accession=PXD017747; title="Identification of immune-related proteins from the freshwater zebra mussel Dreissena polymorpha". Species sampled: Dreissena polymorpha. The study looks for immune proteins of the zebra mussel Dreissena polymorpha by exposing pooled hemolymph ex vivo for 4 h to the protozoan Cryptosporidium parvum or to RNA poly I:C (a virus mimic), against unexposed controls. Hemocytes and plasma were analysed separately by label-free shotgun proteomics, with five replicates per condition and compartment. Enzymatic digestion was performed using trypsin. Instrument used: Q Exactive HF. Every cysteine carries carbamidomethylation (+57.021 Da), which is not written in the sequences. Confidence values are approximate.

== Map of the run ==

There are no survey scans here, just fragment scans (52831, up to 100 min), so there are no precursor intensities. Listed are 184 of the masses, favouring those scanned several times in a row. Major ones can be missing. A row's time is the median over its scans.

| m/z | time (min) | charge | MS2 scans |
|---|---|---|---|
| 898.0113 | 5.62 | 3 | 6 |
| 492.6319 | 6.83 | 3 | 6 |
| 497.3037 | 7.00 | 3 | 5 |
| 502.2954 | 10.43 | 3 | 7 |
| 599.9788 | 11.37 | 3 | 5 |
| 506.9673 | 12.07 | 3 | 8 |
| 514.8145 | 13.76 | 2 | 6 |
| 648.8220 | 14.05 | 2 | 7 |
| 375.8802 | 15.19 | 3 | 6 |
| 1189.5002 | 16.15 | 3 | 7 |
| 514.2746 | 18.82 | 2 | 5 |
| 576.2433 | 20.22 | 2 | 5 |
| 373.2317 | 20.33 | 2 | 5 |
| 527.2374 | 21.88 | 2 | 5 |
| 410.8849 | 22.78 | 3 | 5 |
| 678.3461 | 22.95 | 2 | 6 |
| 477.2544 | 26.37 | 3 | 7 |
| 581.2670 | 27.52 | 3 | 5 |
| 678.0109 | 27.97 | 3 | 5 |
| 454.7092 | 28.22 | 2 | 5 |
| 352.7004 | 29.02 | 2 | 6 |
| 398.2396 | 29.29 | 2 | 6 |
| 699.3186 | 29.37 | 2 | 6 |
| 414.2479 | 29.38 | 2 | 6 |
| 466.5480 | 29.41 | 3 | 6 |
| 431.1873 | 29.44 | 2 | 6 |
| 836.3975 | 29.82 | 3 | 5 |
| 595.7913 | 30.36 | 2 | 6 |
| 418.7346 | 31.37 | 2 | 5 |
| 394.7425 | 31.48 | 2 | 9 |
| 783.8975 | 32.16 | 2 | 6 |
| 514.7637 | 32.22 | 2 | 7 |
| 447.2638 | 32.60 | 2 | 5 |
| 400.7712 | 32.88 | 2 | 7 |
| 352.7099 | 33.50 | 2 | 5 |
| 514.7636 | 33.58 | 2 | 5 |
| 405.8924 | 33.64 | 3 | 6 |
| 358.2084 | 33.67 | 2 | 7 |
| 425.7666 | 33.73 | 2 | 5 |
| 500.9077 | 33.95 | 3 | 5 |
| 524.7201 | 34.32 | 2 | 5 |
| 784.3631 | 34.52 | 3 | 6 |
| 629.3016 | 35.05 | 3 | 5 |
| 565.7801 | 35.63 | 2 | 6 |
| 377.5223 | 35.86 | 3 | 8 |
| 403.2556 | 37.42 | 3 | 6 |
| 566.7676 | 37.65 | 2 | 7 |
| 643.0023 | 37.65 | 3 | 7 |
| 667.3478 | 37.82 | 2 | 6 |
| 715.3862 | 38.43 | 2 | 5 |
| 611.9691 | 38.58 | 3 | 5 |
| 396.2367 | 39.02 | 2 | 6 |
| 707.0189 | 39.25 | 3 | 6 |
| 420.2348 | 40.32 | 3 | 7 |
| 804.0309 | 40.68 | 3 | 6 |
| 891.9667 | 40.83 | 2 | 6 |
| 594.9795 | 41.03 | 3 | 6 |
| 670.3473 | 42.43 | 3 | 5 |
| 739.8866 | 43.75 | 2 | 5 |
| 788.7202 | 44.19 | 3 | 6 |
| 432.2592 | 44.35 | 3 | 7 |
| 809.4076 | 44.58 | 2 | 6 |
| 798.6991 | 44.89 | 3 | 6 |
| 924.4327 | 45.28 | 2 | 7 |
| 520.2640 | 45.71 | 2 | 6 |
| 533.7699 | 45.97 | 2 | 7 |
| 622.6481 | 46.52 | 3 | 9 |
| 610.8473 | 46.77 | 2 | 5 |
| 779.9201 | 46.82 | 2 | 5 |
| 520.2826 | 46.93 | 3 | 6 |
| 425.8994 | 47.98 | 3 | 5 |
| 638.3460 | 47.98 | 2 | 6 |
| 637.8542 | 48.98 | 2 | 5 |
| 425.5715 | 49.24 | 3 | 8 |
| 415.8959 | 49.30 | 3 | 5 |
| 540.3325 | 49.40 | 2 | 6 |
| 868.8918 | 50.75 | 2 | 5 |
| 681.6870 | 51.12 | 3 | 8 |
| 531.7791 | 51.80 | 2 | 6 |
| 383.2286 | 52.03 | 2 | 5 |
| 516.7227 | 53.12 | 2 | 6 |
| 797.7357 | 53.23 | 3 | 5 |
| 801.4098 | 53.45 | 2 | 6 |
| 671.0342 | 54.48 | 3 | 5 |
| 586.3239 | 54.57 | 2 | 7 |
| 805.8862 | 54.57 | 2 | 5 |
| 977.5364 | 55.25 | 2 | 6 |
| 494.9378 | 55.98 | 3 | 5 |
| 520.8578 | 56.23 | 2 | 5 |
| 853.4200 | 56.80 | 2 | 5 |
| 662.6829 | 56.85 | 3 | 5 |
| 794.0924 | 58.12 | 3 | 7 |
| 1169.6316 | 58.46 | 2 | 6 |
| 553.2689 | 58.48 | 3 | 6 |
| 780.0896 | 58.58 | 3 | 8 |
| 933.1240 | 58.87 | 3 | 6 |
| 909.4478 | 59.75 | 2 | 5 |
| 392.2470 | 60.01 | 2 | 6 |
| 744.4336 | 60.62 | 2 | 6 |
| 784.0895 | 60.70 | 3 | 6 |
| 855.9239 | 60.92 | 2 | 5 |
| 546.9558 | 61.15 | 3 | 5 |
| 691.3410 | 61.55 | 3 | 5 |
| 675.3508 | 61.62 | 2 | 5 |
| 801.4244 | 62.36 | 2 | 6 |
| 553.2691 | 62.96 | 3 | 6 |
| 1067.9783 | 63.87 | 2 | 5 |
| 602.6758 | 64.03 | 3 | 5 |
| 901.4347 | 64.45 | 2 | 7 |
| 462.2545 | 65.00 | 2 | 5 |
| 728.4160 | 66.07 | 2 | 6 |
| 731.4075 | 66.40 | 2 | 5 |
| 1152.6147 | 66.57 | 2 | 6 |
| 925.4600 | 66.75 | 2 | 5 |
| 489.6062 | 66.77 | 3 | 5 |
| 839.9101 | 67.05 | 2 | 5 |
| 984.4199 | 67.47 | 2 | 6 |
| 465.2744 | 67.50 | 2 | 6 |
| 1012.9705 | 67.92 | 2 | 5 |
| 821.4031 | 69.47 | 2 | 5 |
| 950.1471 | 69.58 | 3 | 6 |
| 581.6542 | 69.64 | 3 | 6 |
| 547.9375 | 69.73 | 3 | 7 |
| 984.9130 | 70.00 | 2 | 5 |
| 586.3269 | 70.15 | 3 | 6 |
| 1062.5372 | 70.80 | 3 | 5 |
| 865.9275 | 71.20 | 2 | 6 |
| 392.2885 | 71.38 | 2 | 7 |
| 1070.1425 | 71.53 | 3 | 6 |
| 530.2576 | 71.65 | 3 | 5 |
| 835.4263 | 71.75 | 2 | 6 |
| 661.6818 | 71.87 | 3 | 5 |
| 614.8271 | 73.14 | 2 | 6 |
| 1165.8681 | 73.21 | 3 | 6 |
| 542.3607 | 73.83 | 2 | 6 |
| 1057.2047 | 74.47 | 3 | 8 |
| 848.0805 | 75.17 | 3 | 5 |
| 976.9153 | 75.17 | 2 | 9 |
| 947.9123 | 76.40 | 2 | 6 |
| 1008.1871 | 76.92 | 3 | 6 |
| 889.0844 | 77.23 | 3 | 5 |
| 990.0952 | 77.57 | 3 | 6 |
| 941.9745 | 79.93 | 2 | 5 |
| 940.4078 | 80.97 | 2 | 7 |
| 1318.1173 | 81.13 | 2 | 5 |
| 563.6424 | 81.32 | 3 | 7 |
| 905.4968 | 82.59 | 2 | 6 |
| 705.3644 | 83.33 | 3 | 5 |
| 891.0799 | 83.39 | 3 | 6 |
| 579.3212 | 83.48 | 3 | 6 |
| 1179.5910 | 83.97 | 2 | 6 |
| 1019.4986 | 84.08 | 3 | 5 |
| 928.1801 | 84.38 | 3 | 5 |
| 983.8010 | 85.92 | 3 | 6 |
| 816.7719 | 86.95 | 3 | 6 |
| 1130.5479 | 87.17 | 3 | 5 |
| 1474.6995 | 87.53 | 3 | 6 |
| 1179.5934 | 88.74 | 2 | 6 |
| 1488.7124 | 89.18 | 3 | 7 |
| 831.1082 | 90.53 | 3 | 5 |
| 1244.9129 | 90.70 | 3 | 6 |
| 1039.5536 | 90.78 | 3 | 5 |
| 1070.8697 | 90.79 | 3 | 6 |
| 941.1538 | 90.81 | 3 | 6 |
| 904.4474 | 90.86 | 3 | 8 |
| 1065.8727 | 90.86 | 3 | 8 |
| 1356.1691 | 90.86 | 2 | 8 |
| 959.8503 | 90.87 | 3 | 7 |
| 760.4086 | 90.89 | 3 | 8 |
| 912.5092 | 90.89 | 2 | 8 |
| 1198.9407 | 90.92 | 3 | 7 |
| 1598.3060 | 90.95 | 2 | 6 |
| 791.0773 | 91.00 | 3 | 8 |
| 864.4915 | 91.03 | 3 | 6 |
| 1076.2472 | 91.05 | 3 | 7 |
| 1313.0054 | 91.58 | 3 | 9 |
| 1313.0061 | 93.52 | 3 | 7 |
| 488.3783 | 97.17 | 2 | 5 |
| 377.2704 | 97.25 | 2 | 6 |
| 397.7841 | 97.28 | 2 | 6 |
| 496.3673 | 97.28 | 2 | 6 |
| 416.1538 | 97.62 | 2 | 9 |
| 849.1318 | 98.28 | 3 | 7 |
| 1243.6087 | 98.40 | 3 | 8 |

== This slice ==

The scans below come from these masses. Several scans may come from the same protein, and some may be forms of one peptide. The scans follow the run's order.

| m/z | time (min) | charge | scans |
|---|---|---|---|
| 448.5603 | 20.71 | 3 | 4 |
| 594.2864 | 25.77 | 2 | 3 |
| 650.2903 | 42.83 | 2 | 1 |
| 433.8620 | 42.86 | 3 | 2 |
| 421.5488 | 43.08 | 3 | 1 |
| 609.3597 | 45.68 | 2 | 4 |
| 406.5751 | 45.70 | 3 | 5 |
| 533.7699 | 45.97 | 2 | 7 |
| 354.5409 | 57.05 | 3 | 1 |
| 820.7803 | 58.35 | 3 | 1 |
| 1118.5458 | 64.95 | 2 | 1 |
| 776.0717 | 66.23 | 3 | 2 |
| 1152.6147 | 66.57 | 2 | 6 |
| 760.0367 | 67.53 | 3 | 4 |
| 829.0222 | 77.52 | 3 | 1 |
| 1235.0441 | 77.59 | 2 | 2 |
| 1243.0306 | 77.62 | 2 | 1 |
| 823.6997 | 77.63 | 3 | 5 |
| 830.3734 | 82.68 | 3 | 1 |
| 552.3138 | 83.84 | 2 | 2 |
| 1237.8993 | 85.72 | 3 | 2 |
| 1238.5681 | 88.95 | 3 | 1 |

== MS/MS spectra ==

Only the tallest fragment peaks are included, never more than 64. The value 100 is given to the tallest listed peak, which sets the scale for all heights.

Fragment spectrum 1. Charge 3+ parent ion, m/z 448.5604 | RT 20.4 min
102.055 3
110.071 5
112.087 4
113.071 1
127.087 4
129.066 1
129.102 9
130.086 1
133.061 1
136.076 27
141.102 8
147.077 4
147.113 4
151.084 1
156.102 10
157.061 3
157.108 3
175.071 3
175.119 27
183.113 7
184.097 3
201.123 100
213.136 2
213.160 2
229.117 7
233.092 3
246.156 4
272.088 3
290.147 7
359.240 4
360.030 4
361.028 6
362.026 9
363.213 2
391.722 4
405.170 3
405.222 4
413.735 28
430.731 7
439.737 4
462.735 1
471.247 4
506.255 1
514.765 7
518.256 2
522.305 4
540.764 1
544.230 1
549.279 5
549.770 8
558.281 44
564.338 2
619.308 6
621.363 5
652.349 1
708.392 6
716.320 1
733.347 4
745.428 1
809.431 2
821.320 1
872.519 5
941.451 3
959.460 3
Best hit: DISSDTSGHLRR
Confidence: high
Annotated peaks: {"H immonium": 110.071, "R-17 immonium": 112.087, "internal SS-28": 147.077, "internal SS-18": 157.061, "y1-18": 157.108, "internal SS": 175.071, "y1": 175.119, "a2": 201.123, "b2": 229.117, "y6^2+": 363.213, "y7-17^2+": 405.222, "y7^2+": 413.735, "y8-17^2+": 462.735, "y8^2+": 471.247, "y9-17^2+": 506.255, "y9^2+": 514.765, "y10-18^2+": 549.279, "y10-17^2+": 549.770, "y10^2+": 558.281, "y4-17": 564.338, "y5-17": 621.363, "y6-17": 708.392, "y7-17": 809.431}

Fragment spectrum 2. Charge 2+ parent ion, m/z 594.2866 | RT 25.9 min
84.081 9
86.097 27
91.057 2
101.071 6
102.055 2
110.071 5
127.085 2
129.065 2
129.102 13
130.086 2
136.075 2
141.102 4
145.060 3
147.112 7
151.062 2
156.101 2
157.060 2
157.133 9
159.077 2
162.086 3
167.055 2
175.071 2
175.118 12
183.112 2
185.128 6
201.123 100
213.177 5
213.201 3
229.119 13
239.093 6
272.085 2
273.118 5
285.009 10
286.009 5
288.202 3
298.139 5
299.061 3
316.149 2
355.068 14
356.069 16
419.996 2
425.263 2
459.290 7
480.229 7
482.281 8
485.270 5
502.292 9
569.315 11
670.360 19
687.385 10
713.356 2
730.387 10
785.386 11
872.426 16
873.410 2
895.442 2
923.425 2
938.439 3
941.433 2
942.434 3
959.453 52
Against scan 1, this peptide measures about 156.10 Da lighter. Shared peaks include that scan's b2 and y1. Shifted by that mass, divided by the ion's charge: scan 1's y10^2+ to 480.229 (y9^2+ here).
Best hit: DISSDTSGHLR
Confidence: high
Annotated peaks: {"L/I immonium": 86.097, "H immonium": 110.071, "internal SG": 145.060, "internal SS-18": 157.060, "internal SS": 175.071, "y1": 175.118, "a2": 201.123, "b2": 229.119, "y2": 288.202, "b3-18": 298.139, "b3": 316.149, "y3": 425.263, "y9^2+": 480.229, "y4": 482.281, "y5": 569.315, "y6": 670.360, "y7": 785.386, "y8": 872.426, "y9-18": 941.433, "y9-18 M+1": 942.434, "y9": 959.453}

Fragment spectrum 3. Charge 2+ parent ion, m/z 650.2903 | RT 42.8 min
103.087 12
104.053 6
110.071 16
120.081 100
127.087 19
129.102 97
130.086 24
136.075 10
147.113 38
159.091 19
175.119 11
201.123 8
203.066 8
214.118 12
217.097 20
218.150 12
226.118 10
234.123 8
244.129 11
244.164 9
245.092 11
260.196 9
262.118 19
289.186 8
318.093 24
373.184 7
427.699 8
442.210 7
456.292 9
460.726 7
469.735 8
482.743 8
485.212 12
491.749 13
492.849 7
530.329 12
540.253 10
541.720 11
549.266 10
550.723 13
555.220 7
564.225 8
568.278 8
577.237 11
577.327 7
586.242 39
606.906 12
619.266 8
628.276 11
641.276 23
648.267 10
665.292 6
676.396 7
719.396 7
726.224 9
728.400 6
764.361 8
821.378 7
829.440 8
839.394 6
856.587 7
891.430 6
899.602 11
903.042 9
Best hit: SDDVTVDAGLAAK plus a calcium ion in place of two protons (+37.947 Da), site not determined
Confidence: fairly high
Annotated peaks: {"y1-18": 129.102, "y1-17": 130.086, "y1": 147.113, "y2-17": 201.123, "b2": 203.066, "y2": 218.150, "y3": 289.186, "b3": 318.093, "y9^2+": 442.210, "y10-18^2+": 482.743, "y10^2+": 491.749, "y6": 530.329, "y11-18^2+": 540.253, "y11^2+": 549.266, "y7-18": 665.292, "y8-18": 764.361}

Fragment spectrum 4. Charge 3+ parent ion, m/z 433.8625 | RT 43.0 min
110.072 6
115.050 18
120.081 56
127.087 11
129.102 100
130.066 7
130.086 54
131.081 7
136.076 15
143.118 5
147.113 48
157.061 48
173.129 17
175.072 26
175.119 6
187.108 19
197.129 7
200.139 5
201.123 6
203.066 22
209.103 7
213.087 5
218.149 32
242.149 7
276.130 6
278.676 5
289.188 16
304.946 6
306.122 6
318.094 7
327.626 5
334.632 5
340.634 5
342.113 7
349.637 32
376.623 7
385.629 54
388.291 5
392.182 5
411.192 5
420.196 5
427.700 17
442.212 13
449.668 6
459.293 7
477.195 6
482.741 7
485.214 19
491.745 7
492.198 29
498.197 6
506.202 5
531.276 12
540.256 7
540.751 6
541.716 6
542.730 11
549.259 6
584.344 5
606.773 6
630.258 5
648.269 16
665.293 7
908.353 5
Same neutral mass as scan 3, at another charge and at about the same time. Shared peaks include scan 3's b2, b3, y1, y2, y3, y9^2+, y10^2+ and y11^2+.
Best hit: SDDVTVDAGLAAK with a calcium ion in place of two protons (+37.947 Da) (unlocalised)
Confidence: fairly high
Annotated peaks: {"y1-18": 129.102, "y1-17": 130.086, "y1": 147.113, "a2": 175.072, "y2-18": 200.139, "y2-17": 201.123, "b2": 203.066, "y2": 218.149, "internal AGL": 242.149, "y3": 289.188, "b3": 318.094, "y9^2+": 442.212, "y5": 459.293, "y10-18^2+": 482.741, "y10^2+": 491.745, "y11-18^2+": 540.256, "y11-17^2+": 540.751, "y11^2+": 549.259, "y12^2+": 606.773, "y7-18": 665.293}

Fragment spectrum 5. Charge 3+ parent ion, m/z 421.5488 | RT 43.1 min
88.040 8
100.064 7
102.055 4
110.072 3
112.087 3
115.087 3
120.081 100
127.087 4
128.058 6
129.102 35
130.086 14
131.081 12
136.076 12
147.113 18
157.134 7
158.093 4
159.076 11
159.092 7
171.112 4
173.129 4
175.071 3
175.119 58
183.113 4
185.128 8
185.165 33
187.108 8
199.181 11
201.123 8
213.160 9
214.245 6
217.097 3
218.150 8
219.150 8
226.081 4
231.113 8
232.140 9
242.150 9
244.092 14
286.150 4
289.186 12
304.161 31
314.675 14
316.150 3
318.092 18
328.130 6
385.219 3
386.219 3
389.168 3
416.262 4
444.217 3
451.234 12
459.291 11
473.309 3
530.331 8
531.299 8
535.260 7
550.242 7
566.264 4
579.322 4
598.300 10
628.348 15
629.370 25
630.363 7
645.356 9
Best hit: SDDVTVDAGLAAK with an M+1 precursor
Confidence: high
Annotated peaks: {"D immonium": 88.040, "y1-18": 129.102, "y1-17": 130.086, "y1": 147.113, "a2": 175.071, "y2-17": 201.123, "y2": 218.150, "y3": 289.186, "b3": 318.092, "y5": 459.291, "y6": 530.331, "y7": 645.356}

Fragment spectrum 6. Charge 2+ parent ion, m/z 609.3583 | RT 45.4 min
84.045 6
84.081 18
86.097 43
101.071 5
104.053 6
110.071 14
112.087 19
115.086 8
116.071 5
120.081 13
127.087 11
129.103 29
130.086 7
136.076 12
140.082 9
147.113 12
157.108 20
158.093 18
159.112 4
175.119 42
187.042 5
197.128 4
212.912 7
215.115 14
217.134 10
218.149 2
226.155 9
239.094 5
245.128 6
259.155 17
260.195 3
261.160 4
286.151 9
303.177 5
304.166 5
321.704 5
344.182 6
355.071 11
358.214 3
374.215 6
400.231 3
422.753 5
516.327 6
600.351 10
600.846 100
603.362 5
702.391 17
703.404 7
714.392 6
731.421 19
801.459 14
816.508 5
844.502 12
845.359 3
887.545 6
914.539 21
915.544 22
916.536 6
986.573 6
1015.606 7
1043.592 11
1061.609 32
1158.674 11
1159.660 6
Best hit: RFLVSQLAAGR
Confidence: high
Annotated peaks: {"Q-17 immonium": 84.045, "L/I immonium": 86.097, "Q immonium": 101.071, "R-17 immonium": 112.087, "F immonium": 120.081, "y1-18": 157.108, "y1-17": 158.093, "y1": 175.119, "y2-17": 215.115, "internal FL": 261.160, "y3-17": 286.151, "y3": 303.177, "y4": 374.215, "b3-17": 400.231, "b7^2+": 422.753, "b4": 516.327, "precursor-18^2+": 600.351, "precursor-17^2+": 600.846, "b5": 603.362, "y7": 702.391, "b6-17": 714.392, "b6": 731.421, "y8": 801.459, "a7": 816.508, "b7": 844.502, "a8": 887.545, "y9": 914.539, "b8": 915.544, "b9": 986.573, "a10": 1015.606, "b10": 1043.592, "y10": 1061.609}

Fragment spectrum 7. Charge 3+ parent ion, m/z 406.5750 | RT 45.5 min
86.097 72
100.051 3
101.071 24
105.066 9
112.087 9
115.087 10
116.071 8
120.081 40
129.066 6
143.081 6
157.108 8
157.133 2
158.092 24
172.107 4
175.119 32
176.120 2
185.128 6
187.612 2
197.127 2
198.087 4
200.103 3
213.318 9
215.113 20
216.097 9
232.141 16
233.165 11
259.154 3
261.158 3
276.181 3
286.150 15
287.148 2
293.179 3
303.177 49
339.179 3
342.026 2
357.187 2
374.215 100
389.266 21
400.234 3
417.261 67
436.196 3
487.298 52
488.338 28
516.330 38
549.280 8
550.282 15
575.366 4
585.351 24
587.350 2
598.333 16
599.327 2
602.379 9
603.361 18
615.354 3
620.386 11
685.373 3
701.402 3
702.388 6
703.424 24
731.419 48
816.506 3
Same neutral mass as scan 6, at another charge and at about the same time. Shared peaks include that scan's b4, b5, b6, y1, y3, y4 and y7.
Best hit: RFLVSQLAAGR
Confidence: high
Annotated peaks: {"L/I immonium": 86.097, "Q immonium": 101.071, "R-17 immonium": 112.087, "internal AA-28": 115.087, "F immonium": 120.081, "internal AG": 129.066, "internal AA": 143.081, "y1-18": 157.108, "internal LA-28": 157.133, "y1-17": 158.092, "y1": 175.119, "y1 M+1": 176.120, "internal LA": 185.128, "y4^2+": 187.612, "internal SQ-18": 198.087, "internal AAG": 200.103, "y2-17": 215.113, "internal SQ": 216.097, "y2": 232.141, "internal FL-28": 233.165, "internal FL": 261.158, "a2": 276.181, "y3-17": 286.150, "b2-17": 287.148, "b5-18^2+": 293.179, "y3": 303.177, "y4-17": 357.187, "y4": 374.215, "a3": 389.266, "b3-17": 400.234, "b3": 417.261, "y5": 487.298, "a4": 488.338, "b4": 516.330, "a5": 575.366, "b5-18": 585.351, "y6-17": 598.333, "b5": 603.361, "y6": 615.354, "y7": 702.388, "a6": 703.424, "b6": 731.419}

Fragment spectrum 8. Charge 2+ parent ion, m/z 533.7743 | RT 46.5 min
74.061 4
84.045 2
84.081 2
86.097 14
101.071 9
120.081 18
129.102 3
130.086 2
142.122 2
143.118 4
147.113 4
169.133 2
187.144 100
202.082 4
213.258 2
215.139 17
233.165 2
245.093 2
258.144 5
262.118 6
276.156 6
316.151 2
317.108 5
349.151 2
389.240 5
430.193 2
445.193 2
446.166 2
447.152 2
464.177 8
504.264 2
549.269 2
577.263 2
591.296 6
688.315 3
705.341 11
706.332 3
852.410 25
Best hit: TLFNSDIEK
Confidence: high
Annotated peaks: {"a1": 74.061, "E-18 immonium": 84.045, "K-17 immonium": 84.081, "L/I immonium": 86.097, "F immonium": 120.081, "y1-18": 129.102, "y1-17": 130.086, "y1": 147.113, "a2": 187.144, "internal NS": 202.082, "b2": 215.139, "y2-18": 258.144, "internal FN": 262.118, "y2": 276.156, "internal SDI": 316.151, "internal NSD": 317.108, "internal FNS": 349.151, "y3": 389.240, "internal NSDI": 430.193, "internal SDIE": 445.193, "internal FNSD": 464.177, "y4": 504.264, "y5": 591.296, "y6-17": 688.315, "y6": 705.341, "y7": 852.410}

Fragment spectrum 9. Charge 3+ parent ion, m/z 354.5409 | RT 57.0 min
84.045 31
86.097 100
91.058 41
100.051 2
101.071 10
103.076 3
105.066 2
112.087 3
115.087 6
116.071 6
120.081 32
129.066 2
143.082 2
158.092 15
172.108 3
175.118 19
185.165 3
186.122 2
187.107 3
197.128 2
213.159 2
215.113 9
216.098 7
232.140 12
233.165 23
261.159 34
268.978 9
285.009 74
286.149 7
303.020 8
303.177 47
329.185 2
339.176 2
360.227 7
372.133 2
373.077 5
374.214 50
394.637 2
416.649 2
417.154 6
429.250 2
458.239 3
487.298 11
Relative to scan 6, this peptide measures about 156.10 Da lighter. The peaks in common include scan 6's y1, y3 and y4. Shifted by that mass: scan 6's b4 to 360.227 (b3 here).
Best hit: FLVSQLAAGR
Confidence: high
Annotated peaks: {"Q-17 immonium": 84.045, "L/I immonium": 86.097, "Q immonium": 101.071, "R-17 immonium": 112.087, "internal AA-28": 115.087, "F immonium": 120.081, "internal AG": 129.066, "internal AA": 143.082, "y1-17": 158.092, "y1": 175.118, "internal LV-28": 185.165, "internal VS": 187.107, "internal LV": 213.159, "y2-17": 215.113, "internal SQ": 216.098, "y2": 232.140, "a2": 233.165, "b2": 261.159, "y3-17": 286.149, "y3": 303.177, "b3": 360.227, "y4": 374.214, "b4-18": 429.250, "y5": 487.298}

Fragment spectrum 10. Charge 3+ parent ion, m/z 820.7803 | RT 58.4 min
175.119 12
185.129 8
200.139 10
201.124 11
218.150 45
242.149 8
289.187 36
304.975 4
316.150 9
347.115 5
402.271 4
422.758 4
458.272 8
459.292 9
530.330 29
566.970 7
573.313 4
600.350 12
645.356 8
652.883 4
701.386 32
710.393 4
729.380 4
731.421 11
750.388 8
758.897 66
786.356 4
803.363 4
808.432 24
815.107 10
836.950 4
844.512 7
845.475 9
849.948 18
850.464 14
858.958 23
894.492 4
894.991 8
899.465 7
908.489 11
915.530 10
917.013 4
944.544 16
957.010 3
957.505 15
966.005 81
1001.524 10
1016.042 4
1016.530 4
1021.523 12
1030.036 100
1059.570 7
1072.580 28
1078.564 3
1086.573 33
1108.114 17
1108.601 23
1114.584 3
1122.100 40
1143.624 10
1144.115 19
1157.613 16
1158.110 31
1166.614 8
Relative to scan 6, the neutral mass is about 1242.62 Da heavier. Shared peaks include that scan's b6, b7 and b7^2+.
Best hit: RFLVSQLAAGRSDDVTVDAGLAAK
Confidence: high
Annotated peaks: {"internal LA": 185.129, "y2-18": 200.139, "y2-17": 201.124, "y2": 218.150, "internal QL": 242.149, "y3": 289.187, "internal DVT": 316.150, "y4": 402.271, "b7^2+": 422.758, "b8^2+": 458.272, "y5": 459.292, "y6": 530.330, "b11^2+": 600.350, "y7": 645.356, "b13^2+": 701.386, "b6": 731.421, "b14-17^2+": 750.388, "b14^2+": 758.897, "b15^2+": 808.432, "precursor-17^3+": 815.107, "b7": 844.512, "y9": 845.475, "b16-18^2+": 849.948, "b16^2+": 858.958, "b17^2+": 908.489, "y10": 944.544, "b18-18^2+": 957.010, "b18^2+": 966.005, "b19^2+": 1001.524, "b20-17^2+": 1021.523, "b20^2+": 1030.036, "y11": 1059.570, "b21^2+": 1086.573, "b22^2+": 1122.100, "y23-17^2+": 1144.115, "b23^2+": 1157.613, "b23^2+ M+1": 1158.110}

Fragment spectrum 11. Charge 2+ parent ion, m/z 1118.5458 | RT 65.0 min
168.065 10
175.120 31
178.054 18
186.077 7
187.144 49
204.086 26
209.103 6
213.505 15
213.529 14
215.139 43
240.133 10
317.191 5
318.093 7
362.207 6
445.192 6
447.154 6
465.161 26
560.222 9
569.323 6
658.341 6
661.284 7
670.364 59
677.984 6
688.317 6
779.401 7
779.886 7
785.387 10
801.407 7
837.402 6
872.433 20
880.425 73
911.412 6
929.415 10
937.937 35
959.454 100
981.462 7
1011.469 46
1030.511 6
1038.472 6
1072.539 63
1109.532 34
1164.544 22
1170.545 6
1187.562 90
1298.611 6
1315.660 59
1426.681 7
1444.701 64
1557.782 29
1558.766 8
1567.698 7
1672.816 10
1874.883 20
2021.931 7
Compared with scan 2, this peptide measures about 1048.52 Da heavier. The peaks in common include scan 2's y1, y5, y6, y7, y8 and y9.
Best hit: TLFN[Deamidated]SDIEKDISSDTSGHLR
Confidence: high
Annotated peaks: {"y1": 175.120, "a2": 187.144, "b2": 215.139, "internal N[Deamidated]SD": 318.093, "b3": 362.207, "internal SDIE": 445.192, "internal FN[Deamidated]SD": 465.161, "y5": 569.323, "y12^2+": 658.341, "b6-18": 661.284, "y6": 670.364, "y14^2+": 779.401, "y7": 785.387, "y8": 872.433, "y16^2+": 880.425, "y17-17^2+": 929.415, "y17^2+": 937.937, "y9": 959.454, "y18^2+": 1011.469, "y10": 1072.539, "precursor-18^2+": 1109.532, "b10": 1164.544, "y11-17": 1170.545, "y11": 1187.562, "y12": 1315.660, "y13-18": 1426.681, "y13": 1444.701, "y14": 1557.782, "y15": 1672.816, "y17": 1874.883, "y18": 2021.931}

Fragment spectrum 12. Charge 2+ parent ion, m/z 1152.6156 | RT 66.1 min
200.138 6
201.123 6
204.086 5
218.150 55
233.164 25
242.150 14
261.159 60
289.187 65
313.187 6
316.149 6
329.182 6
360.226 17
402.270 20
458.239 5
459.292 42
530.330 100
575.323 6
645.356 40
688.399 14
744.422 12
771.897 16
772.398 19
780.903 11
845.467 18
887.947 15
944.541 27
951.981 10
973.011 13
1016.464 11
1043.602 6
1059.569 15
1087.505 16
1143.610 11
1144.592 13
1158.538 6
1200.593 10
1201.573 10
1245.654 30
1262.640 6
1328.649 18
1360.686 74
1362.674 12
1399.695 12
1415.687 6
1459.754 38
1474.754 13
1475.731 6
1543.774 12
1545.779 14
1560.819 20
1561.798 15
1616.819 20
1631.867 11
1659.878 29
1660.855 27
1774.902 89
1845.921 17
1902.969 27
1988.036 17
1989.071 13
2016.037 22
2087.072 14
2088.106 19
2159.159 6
Relative to scan 10, this peptide measures about 156.10 Da lighter. The peaks in common include that scan's y3, y4, y5, y6, y7, y9, y10 and y11. Shifted by that mass, divided by the ion's charge: scan 10's b6 to 575.323 (b5 here), b7 to 688.399 (b6 here), b16^2+ to 780.903 (b15^2+ here), b18^2+ to 887.947 (b17^2+ here), b20^2+ to 951.981 (b19^2+ here).
Best hit: FLVSQLAAGRSDDVTVDAGLAAK
Confidence: high
Annotated peaks: {"y2-18": 200.138, "y2-17": 201.123, "y2": 218.150, "a2": 233.164, "internal QL": 242.150, "b2": 261.159, "y3": 289.187, "internal QLA": 313.187, "internal DVT": 316.149, "internal SQL": 329.182, "b3": 360.226, "y4": 402.270, "y5": 459.292, "y6": 530.330, "b5": 575.323, "y7": 645.356, "b6": 688.399, "y8": 744.422, "b15-18^2+": 771.897, "b15-17^2+": 772.398, "b15^2+": 780.903, "y9": 845.467, "b17^2+": 887.947, "y10": 944.541, "b19^2+": 951.981, "y20^2+": 973.011, "b10": 1043.602, "y11": 1059.569, "precursor-18^2+": 1143.610, "b12": 1245.654, "b13": 1360.686, "b14": 1459.754, "y15": 1474.754, "b15-17": 1543.774, "y16": 1545.779, "b15": 1560.819, "y17": 1616.819, "a16": 1631.867, "b16": 1659.878, "b17": 1774.902, "b18": 1845.921, "b19": 1902.969, "a20": 1988.036, "b20": 2016.037, "b21": 2087.072}

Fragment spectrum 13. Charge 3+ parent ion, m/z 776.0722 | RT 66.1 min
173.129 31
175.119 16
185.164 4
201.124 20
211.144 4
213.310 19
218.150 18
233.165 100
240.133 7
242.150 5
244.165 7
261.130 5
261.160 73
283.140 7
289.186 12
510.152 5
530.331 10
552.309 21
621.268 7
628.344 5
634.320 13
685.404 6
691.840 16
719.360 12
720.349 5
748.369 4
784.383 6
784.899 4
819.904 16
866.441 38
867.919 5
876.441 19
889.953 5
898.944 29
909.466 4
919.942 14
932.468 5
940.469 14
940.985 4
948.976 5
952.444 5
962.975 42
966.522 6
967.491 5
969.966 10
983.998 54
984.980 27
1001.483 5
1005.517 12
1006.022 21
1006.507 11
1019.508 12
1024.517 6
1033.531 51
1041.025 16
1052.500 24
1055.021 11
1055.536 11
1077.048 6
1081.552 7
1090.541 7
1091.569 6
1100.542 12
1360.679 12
Relative to scan 12, this peptide measures about 21.98 Da heavier. The peaks in common include that scan's b2, b13, y2, y3 and y6. Moved by the same mass, divided by the ion's charge: that scan's b17^2+ to 898.944, b19^2+ to 962.975, y10 to 966.522, y11 to 1081.552, y20^2+ to 983.998.
Best hit: FLVSQLAAGRSDDVTVDAGLAAK with a sodium ion in place of a proton (+21.982 Da); the site is not settled
Confidence: fairly high
Annotated peaks: {"y2-17": 201.124, "y2": 218.150, "a2": 233.165, "internal QL": 242.150, "b2": 261.160, "y3": 289.186, "y6": 530.331, "y14^2+": 720.349, "y16^2+": 784.383, "y17^2+": 819.904, "y18-17^2+": 867.919, "y18^2+": 876.441, "b17-18^2+": 889.953, "b17^2+": 898.944, "y19^2+": 940.469, "b19^2+": 962.975, "y10": 966.522, "y20^2+": 983.998, "b20^2+": 1019.508, "y21-18^2+": 1024.517, "y21^2+": 1033.531, "b21^2+": 1055.021, "y11": 1081.552, "b22^2+": 1090.541, "b13": 1360.679}

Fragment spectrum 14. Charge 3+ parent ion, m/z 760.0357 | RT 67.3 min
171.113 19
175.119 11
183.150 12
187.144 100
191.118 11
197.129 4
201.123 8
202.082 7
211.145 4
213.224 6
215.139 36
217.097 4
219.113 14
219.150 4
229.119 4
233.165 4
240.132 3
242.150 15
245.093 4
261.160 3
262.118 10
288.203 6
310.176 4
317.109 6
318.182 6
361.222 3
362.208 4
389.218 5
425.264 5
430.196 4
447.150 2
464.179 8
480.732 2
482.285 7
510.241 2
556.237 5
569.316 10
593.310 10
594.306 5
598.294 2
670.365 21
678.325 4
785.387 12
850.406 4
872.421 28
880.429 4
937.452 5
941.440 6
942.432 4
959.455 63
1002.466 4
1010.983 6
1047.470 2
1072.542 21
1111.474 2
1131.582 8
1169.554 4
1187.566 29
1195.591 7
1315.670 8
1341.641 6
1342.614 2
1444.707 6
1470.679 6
Best hit: no peptide assigned

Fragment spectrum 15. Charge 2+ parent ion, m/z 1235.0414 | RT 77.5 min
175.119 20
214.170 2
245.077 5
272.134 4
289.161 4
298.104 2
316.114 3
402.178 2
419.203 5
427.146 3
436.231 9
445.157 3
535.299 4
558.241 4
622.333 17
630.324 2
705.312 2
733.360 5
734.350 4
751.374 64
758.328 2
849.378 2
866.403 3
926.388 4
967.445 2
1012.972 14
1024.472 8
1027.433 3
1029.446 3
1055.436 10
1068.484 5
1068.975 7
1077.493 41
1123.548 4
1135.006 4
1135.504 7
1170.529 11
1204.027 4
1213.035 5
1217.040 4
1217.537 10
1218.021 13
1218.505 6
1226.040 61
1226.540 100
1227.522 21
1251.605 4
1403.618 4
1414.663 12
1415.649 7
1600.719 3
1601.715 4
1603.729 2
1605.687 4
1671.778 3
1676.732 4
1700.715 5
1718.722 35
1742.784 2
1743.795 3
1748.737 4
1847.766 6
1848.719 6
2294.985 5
Best hit: unknown

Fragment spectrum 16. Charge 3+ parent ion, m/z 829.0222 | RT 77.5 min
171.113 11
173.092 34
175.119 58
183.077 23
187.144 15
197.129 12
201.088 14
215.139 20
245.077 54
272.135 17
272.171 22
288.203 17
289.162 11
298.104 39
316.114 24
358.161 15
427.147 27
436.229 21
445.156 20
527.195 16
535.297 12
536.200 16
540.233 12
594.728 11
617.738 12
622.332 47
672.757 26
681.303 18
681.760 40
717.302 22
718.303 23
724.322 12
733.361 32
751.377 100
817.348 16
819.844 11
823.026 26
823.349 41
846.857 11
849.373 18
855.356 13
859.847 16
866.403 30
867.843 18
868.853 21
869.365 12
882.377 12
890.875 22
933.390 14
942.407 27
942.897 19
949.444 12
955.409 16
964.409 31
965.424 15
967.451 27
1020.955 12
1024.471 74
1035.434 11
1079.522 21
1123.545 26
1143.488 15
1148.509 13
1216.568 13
Best hit: EADELFAAGEYQVGTDESVFNR + a calcium ion in place of two protons (+37.947 Da) (site open)
Confidence: fairly high
Annotated peaks: {"a2": 173.092, "y1": 175.119, "b2-18": 183.077, "b2": 201.088, "internal DE": 245.077, "y2-17": 272.135, "y2": 289.162, "b3-18": 298.104, "b3": 316.114, "internal DEL": 358.161, "b4-18": 427.147, "y3": 436.229, "b4": 445.156, "y4": 535.297, "b5-18": 540.233, "y5": 622.332, "y6-18": 733.361, "y6": 751.377, "y14^2+": 819.844, "precursor-18^3+": 823.026, "precursor-17^3+": 823.349, "y7-17": 849.373, "y15^2+": 855.356, "y7": 866.403, "y16^2+": 890.875, "y8-18": 949.444, "y17-18^2+": 955.409, "y17^2+": 964.409, "y8": 967.451, "y18^2+": 1020.955, "y9": 1024.471, "y10": 1123.545}

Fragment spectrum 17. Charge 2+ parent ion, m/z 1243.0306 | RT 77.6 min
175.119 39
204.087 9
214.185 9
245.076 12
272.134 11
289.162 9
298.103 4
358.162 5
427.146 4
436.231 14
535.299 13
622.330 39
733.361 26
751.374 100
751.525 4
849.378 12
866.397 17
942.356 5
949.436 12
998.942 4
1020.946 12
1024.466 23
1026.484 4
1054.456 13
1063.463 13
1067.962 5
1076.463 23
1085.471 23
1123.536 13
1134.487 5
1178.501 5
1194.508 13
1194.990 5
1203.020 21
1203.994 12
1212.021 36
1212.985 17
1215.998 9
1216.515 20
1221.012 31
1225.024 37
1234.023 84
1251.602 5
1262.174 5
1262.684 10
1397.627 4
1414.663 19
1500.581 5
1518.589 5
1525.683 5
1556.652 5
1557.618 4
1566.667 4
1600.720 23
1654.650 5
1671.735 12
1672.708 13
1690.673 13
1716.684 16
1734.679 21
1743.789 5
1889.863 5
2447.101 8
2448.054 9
Best hit: none found

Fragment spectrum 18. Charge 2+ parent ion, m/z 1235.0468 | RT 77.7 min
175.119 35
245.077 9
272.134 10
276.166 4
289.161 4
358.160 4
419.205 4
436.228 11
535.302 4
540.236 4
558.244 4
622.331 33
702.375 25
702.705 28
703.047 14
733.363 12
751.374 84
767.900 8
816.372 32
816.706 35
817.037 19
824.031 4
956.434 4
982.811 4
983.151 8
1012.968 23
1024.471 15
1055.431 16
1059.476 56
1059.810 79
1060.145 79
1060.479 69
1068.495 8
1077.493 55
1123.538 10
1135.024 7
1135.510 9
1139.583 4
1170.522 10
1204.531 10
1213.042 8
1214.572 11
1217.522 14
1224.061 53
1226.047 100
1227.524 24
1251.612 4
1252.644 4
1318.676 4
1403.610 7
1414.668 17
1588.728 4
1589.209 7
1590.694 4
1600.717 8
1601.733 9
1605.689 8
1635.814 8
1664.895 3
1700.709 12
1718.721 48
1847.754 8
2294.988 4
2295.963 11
Against scan 16, the neutral mass is about 15.97 Da lighter. Recurring here: that scan's y1, y2, y3, y4, y5, y6, y9 and y10. Moved by the same mass, divided by the ion's charge: that scan's y17^2+ to 956.434, y18^2+ to 1012.968.
Best hit: EADELFAAGEYQVGTDESVFNR and a sodium ion in place of a proton (+21.982 Da), position not fixed by the fragments
Confidence: fairly high
Annotated peaks: {"y1": 175.119, "internal DE": 245.077, "y2-17": 272.134, "y2": 289.161, "internal DEL": 358.160, "y3-17": 419.205, "y3": 436.228, "y4": 535.302, "b5-18": 540.236, "b5": 558.244, "y5": 622.331, "y6-18": 733.363, "y6": 751.374, "y17^2+": 956.434, "y18^2+": 1012.968, "y9": 1024.471, "b10": 1055.431, "y19-18^2+": 1068.495, "y19^2+": 1077.493, "y10": 1123.538, "y20^2+": 1135.024, "y21^2+": 1170.522, "precursor-18^2+": 1226.047, "y11": 1251.612, "y12": 1414.668, "y14-17": 1605.689, "b16-18": 1700.709, "b16": 1718.721, "b17": 1847.754, "b21": 2294.988}

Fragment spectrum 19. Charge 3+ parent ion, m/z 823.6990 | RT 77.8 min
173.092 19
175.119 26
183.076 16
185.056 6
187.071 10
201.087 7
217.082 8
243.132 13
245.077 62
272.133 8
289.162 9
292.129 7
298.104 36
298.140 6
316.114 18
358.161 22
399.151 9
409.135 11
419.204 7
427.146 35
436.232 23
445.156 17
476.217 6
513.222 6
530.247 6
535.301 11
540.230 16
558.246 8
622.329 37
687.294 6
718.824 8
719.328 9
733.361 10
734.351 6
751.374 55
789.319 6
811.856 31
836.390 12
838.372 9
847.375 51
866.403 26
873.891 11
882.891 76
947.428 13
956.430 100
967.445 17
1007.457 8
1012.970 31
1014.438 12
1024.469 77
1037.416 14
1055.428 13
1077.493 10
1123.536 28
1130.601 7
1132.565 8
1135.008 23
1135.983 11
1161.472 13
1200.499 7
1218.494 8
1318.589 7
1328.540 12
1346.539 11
Same neutral mass as scan 18, at another charge and at about the same time. The peaks in common include that scan's y5, y6, y9, y10, y17^2+, y18^2+, y19^2+ and y20^2+.
Best hit: EADELFAAGEYQVGTDESVFNR and a sodium ion in place of a proton (+21.982 Da), position not fixed by the fragments
Confidence: fairly high
Annotated peaks: {"a2": 173.092, "y1": 175.119, "b2-18": 183.076, "internal AD": 187.071, "b2": 201.087, "internal TD": 217.082, "internal EL": 243.132, "internal DE": 245.077, "y2-17": 272.133, "y2": 289.162, "internal YQ": 292.129, "b3-18": 298.104, "b3": 316.114, "internal DEL": 358.161, "y3-17": 419.204, "b4-18": 427.146, "y3": 436.232, "b4": 445.156, "a5": 530.247, "y4": 535.301, "b5-18": 540.230, "b5": 558.246, "y5": 622.329, "b6-18": 687.294, "y6-18": 733.361, "y6-17": 734.351, "y6": 751.374, "y14^2+": 811.856, "y15-18^2+": 838.372, "b8": 847.375, "y7": 866.403, "y16-18^2+": 873.891, "y16^2+": 882.891, "y17-18^2+": 947.428, "y17^2+": 956.430, "y8": 967.445, "y18^2+": 1012.970, "y9": 1024.469, "b10-18": 1037.416, "b10": 1055.428, "y19^2+": 1077.493, "y10": 1123.536, "y20^2+": 1135.008, "b11": 1218.494, "b12-18": 1328.540, "b12": 1346.539}

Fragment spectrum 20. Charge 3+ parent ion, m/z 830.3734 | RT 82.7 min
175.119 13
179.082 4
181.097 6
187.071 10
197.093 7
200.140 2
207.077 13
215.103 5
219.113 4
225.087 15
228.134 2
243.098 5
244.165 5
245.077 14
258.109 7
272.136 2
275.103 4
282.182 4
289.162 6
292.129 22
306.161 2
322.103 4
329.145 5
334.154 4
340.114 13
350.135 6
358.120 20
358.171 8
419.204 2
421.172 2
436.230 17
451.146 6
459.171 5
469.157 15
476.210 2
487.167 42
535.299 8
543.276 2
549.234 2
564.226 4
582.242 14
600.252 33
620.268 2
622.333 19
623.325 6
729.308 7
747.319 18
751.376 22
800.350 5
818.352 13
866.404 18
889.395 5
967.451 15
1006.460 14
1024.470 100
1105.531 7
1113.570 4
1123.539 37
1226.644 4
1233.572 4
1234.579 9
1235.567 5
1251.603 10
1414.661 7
Relative to scan 16, this peptide measures about 4.05 Da heavier. The peaks in common include scan 16's y3, y4, y5, y6, y7, y8, y9 and y10.
Best hit: [Acetyl]-EADELFAAGEYQVGTDESVFNR
Confidence: fairly high
Annotated peaks: {"y1": 175.119, "internal AD": 187.071, "internal QV-28": 200.140, "a2": 215.103, "internal FA": 219.113, "b2-18": 225.087, "internal QV": 228.134, "b2": 243.098, "internal DE": 245.077, "internal AGE": 258.109, "y2-17": 272.136, "y2": 289.162, "internal YQ": 292.129, "internal AAGE": 329.145, "b3-18": 340.114, "internal GEY": 350.135, "y3-17": 419.204, "internal EYQ": 421.172, "y3": 436.230, "a4": 459.171, "b4-18": 469.157, "b4": 487.167, "y4": 535.299, "b5-18": 582.242, "b5": 600.252, "y5": 622.333, "b6-18": 729.308, "b6": 747.319, "y6": 751.376, "b7-18": 800.350, "b7": 818.352, "y7": 866.404, "b8": 889.395, "y8": 967.451, "y9-18": 1006.460, "y9": 1024.470, "y10-18": 1105.531, "y10": 1123.539, "y11-17": 1234.579, "y11": 1251.603, "y12": 1414.661}

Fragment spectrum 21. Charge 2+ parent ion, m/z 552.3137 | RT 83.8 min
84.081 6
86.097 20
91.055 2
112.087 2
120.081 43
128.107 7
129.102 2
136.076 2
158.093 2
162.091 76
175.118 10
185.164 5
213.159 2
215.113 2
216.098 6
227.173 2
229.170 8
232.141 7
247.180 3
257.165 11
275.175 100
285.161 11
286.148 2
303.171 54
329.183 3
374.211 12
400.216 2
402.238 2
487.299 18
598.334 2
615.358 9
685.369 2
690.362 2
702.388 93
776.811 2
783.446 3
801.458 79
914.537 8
Compared with scan 9, the neutral mass is about 42.01 Da heavier. Shared peaks include scan 9's y1, y2, y4 and y5. Shifted by that mass: scan 9's b2 to 303.171, b3 to 402.238.
Best hit: [Acetyl]-FLVSQLAAGR
Confidence: fairly high
Annotated peaks: {"L/I immonium": 86.097, "R-17 immonium": 112.087, "F immonium": 120.081, "y1-17": 158.093, "a1": 162.091, "y1": 175.118, "internal LV-28": 185.164, "internal LV": 213.159, "y2-17": 215.113, "internal SQ": 216.098, "y2": 232.141, "a2": 275.175, "b2-18": 285.161, "y3-17": 286.148, "b2": 303.171, "internal SQL": 329.183, "y4": 374.211, "internal SQLA": 400.216, "b3": 402.238, "y5": 487.299, "y6-17": 598.334, "y6": 615.358, "y7-17": 685.369, "y7": 702.388, "b7-18": 783.446, "b7": 801.458, "y9": 914.537}

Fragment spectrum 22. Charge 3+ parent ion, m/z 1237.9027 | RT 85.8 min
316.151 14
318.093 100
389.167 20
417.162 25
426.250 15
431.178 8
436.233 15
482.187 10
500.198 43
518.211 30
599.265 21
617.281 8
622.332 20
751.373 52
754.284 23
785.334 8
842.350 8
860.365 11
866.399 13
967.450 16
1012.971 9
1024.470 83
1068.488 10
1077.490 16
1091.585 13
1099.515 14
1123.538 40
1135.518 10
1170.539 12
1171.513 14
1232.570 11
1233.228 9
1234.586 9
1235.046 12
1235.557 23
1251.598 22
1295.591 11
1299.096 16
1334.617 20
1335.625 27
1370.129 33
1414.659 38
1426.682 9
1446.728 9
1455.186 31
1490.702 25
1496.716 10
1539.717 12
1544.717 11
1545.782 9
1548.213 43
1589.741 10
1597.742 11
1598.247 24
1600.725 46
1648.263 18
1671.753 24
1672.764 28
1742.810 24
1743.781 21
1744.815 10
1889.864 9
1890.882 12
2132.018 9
Best hit: unassigned

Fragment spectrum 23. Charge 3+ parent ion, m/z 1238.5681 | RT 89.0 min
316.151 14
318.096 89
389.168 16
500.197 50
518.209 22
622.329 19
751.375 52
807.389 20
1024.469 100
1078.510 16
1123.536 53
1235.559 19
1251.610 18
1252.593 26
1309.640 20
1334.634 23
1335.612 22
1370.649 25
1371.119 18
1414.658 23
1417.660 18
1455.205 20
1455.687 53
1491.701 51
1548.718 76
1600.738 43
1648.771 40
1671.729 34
Best hit: SDDVTVDAGLAAKEADELFAAGEYQVGTDESVFNR plus an aluminium ion in place of three protons (+23.958 Da), site not determined
Confidence: low
Annotated peaks: {"internal DVT": 316.151, "b3": 318.096, "b5-18": 500.197, "b5": 518.209, "y5": 622.329, "y6": 751.375, "y9": 1024.469, "y10": 1123.536, "y11": 1251.610, "y24^2+": 1335.612, "y25^2+": 1371.119, "y12": 1414.658, "y28^2+": 1491.701, "y14": 1600.738, "y15": 1671.729}

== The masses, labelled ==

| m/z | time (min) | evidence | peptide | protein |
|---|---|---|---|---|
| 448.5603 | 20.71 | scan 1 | DISSDTSGHLRR | Annexin (A0A9D4R6A9) |
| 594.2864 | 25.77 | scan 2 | DISSDTSGHLR | Annexin (A0A9D4R6A9) |
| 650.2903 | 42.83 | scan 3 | SDDVTVDAGLAAK + a calcium ion in place of two protons (+37.947 Da) (site open) | Annexin (A0A9D4R6A9) |
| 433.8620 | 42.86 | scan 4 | SDDVTVDAGLAAK with a calcium ion in place of two protons (+37.947 Da) (unlocalised) | Annexin (A0A9D4R6A9) |
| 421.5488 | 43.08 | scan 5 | SDDVTVDAGLAAK with an M+1 precursor | Annexin (A0A9D4R6A9) |
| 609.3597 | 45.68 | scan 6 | RFLVSQLAAGR | Annexin (A0A9D4R6A9) |
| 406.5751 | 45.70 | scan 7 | RFLVSQLAAGR | Annexin (A0A9D4R6A9) |
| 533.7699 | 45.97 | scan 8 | TLFNSDIEK | Annexin (A0A9D4R6A9) |
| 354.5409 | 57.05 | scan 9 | FLVSQLAAGR | Annexin (A0A9D4R6A9) |
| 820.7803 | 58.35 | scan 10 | RFLVSQLAAGRSDDVTVDAGLAAK | Annexin (A0A9D4R6A9) |
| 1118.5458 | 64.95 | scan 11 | TLFN[Deamidated]SDIEKDISSDTSGHLR | Annexin (A0A9D4R6A9) |
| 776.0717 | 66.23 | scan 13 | FLVSQLAAGRSDDVTVDAGLAAK with a sodium ion in place of a proton (+21.982 Da) (unlocalised) | Annexin (A0A9D4R6A9) |
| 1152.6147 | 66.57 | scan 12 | FLVSQLAAGRSDDVTVDAGLAAK | Annexin (A0A9D4R6A9) |
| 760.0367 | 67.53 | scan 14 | no label | - |
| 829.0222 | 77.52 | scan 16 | EADELFAAGEYQVGTDESVFNR + a calcium ion in place of two protons (+37.947 Da) (site open) | Annexin (A0A9D4R6A9) |
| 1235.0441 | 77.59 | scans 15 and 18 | EADELFAAGEYQVGTDESVFNR with a sodium ion in place of a proton (+21.982 Da) (unlocalised) | Annexin (A0A9D4R6A9) |
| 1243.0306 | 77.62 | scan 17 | no label | - |
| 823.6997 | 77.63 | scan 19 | EADELFAAGEYQVGTDESVFNR, carrying a sodium ion in place of a proton (+21.982 Da) at an undetermined site | Annexin (A0A9D4R6A9) |
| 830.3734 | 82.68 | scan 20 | [Acetyl]-EADELFAAGEYQVGTDESVFNR | Annexin (A0A9D4R6A9) |
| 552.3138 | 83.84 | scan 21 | [Acetyl]-FLVSQLAAGR | Annexin (A0A9D4R6A9) |
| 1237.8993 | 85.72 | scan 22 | no label | - |
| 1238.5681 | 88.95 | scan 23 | SDDVTVDAGLAAKEADELFAAGEYQVGTDESVFNR and an aluminium ion in place of three protons (+23.958 Da), position not fixed by the fragments (only a guess) | Annexin (A0A9D4R6A9), if the peptide is right |

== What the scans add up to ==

- Scans 1, 2, 3, 4, 5, 6, 7, 8, 9, 10, 11, 12, 13, 16, 18, 19, 20 and 21: 10 peptides of Annexin (DPMN_098065, A0A9D4R6A9). These scans cover residues 140-205 of its 328 residues. Scan 23 may belong here too.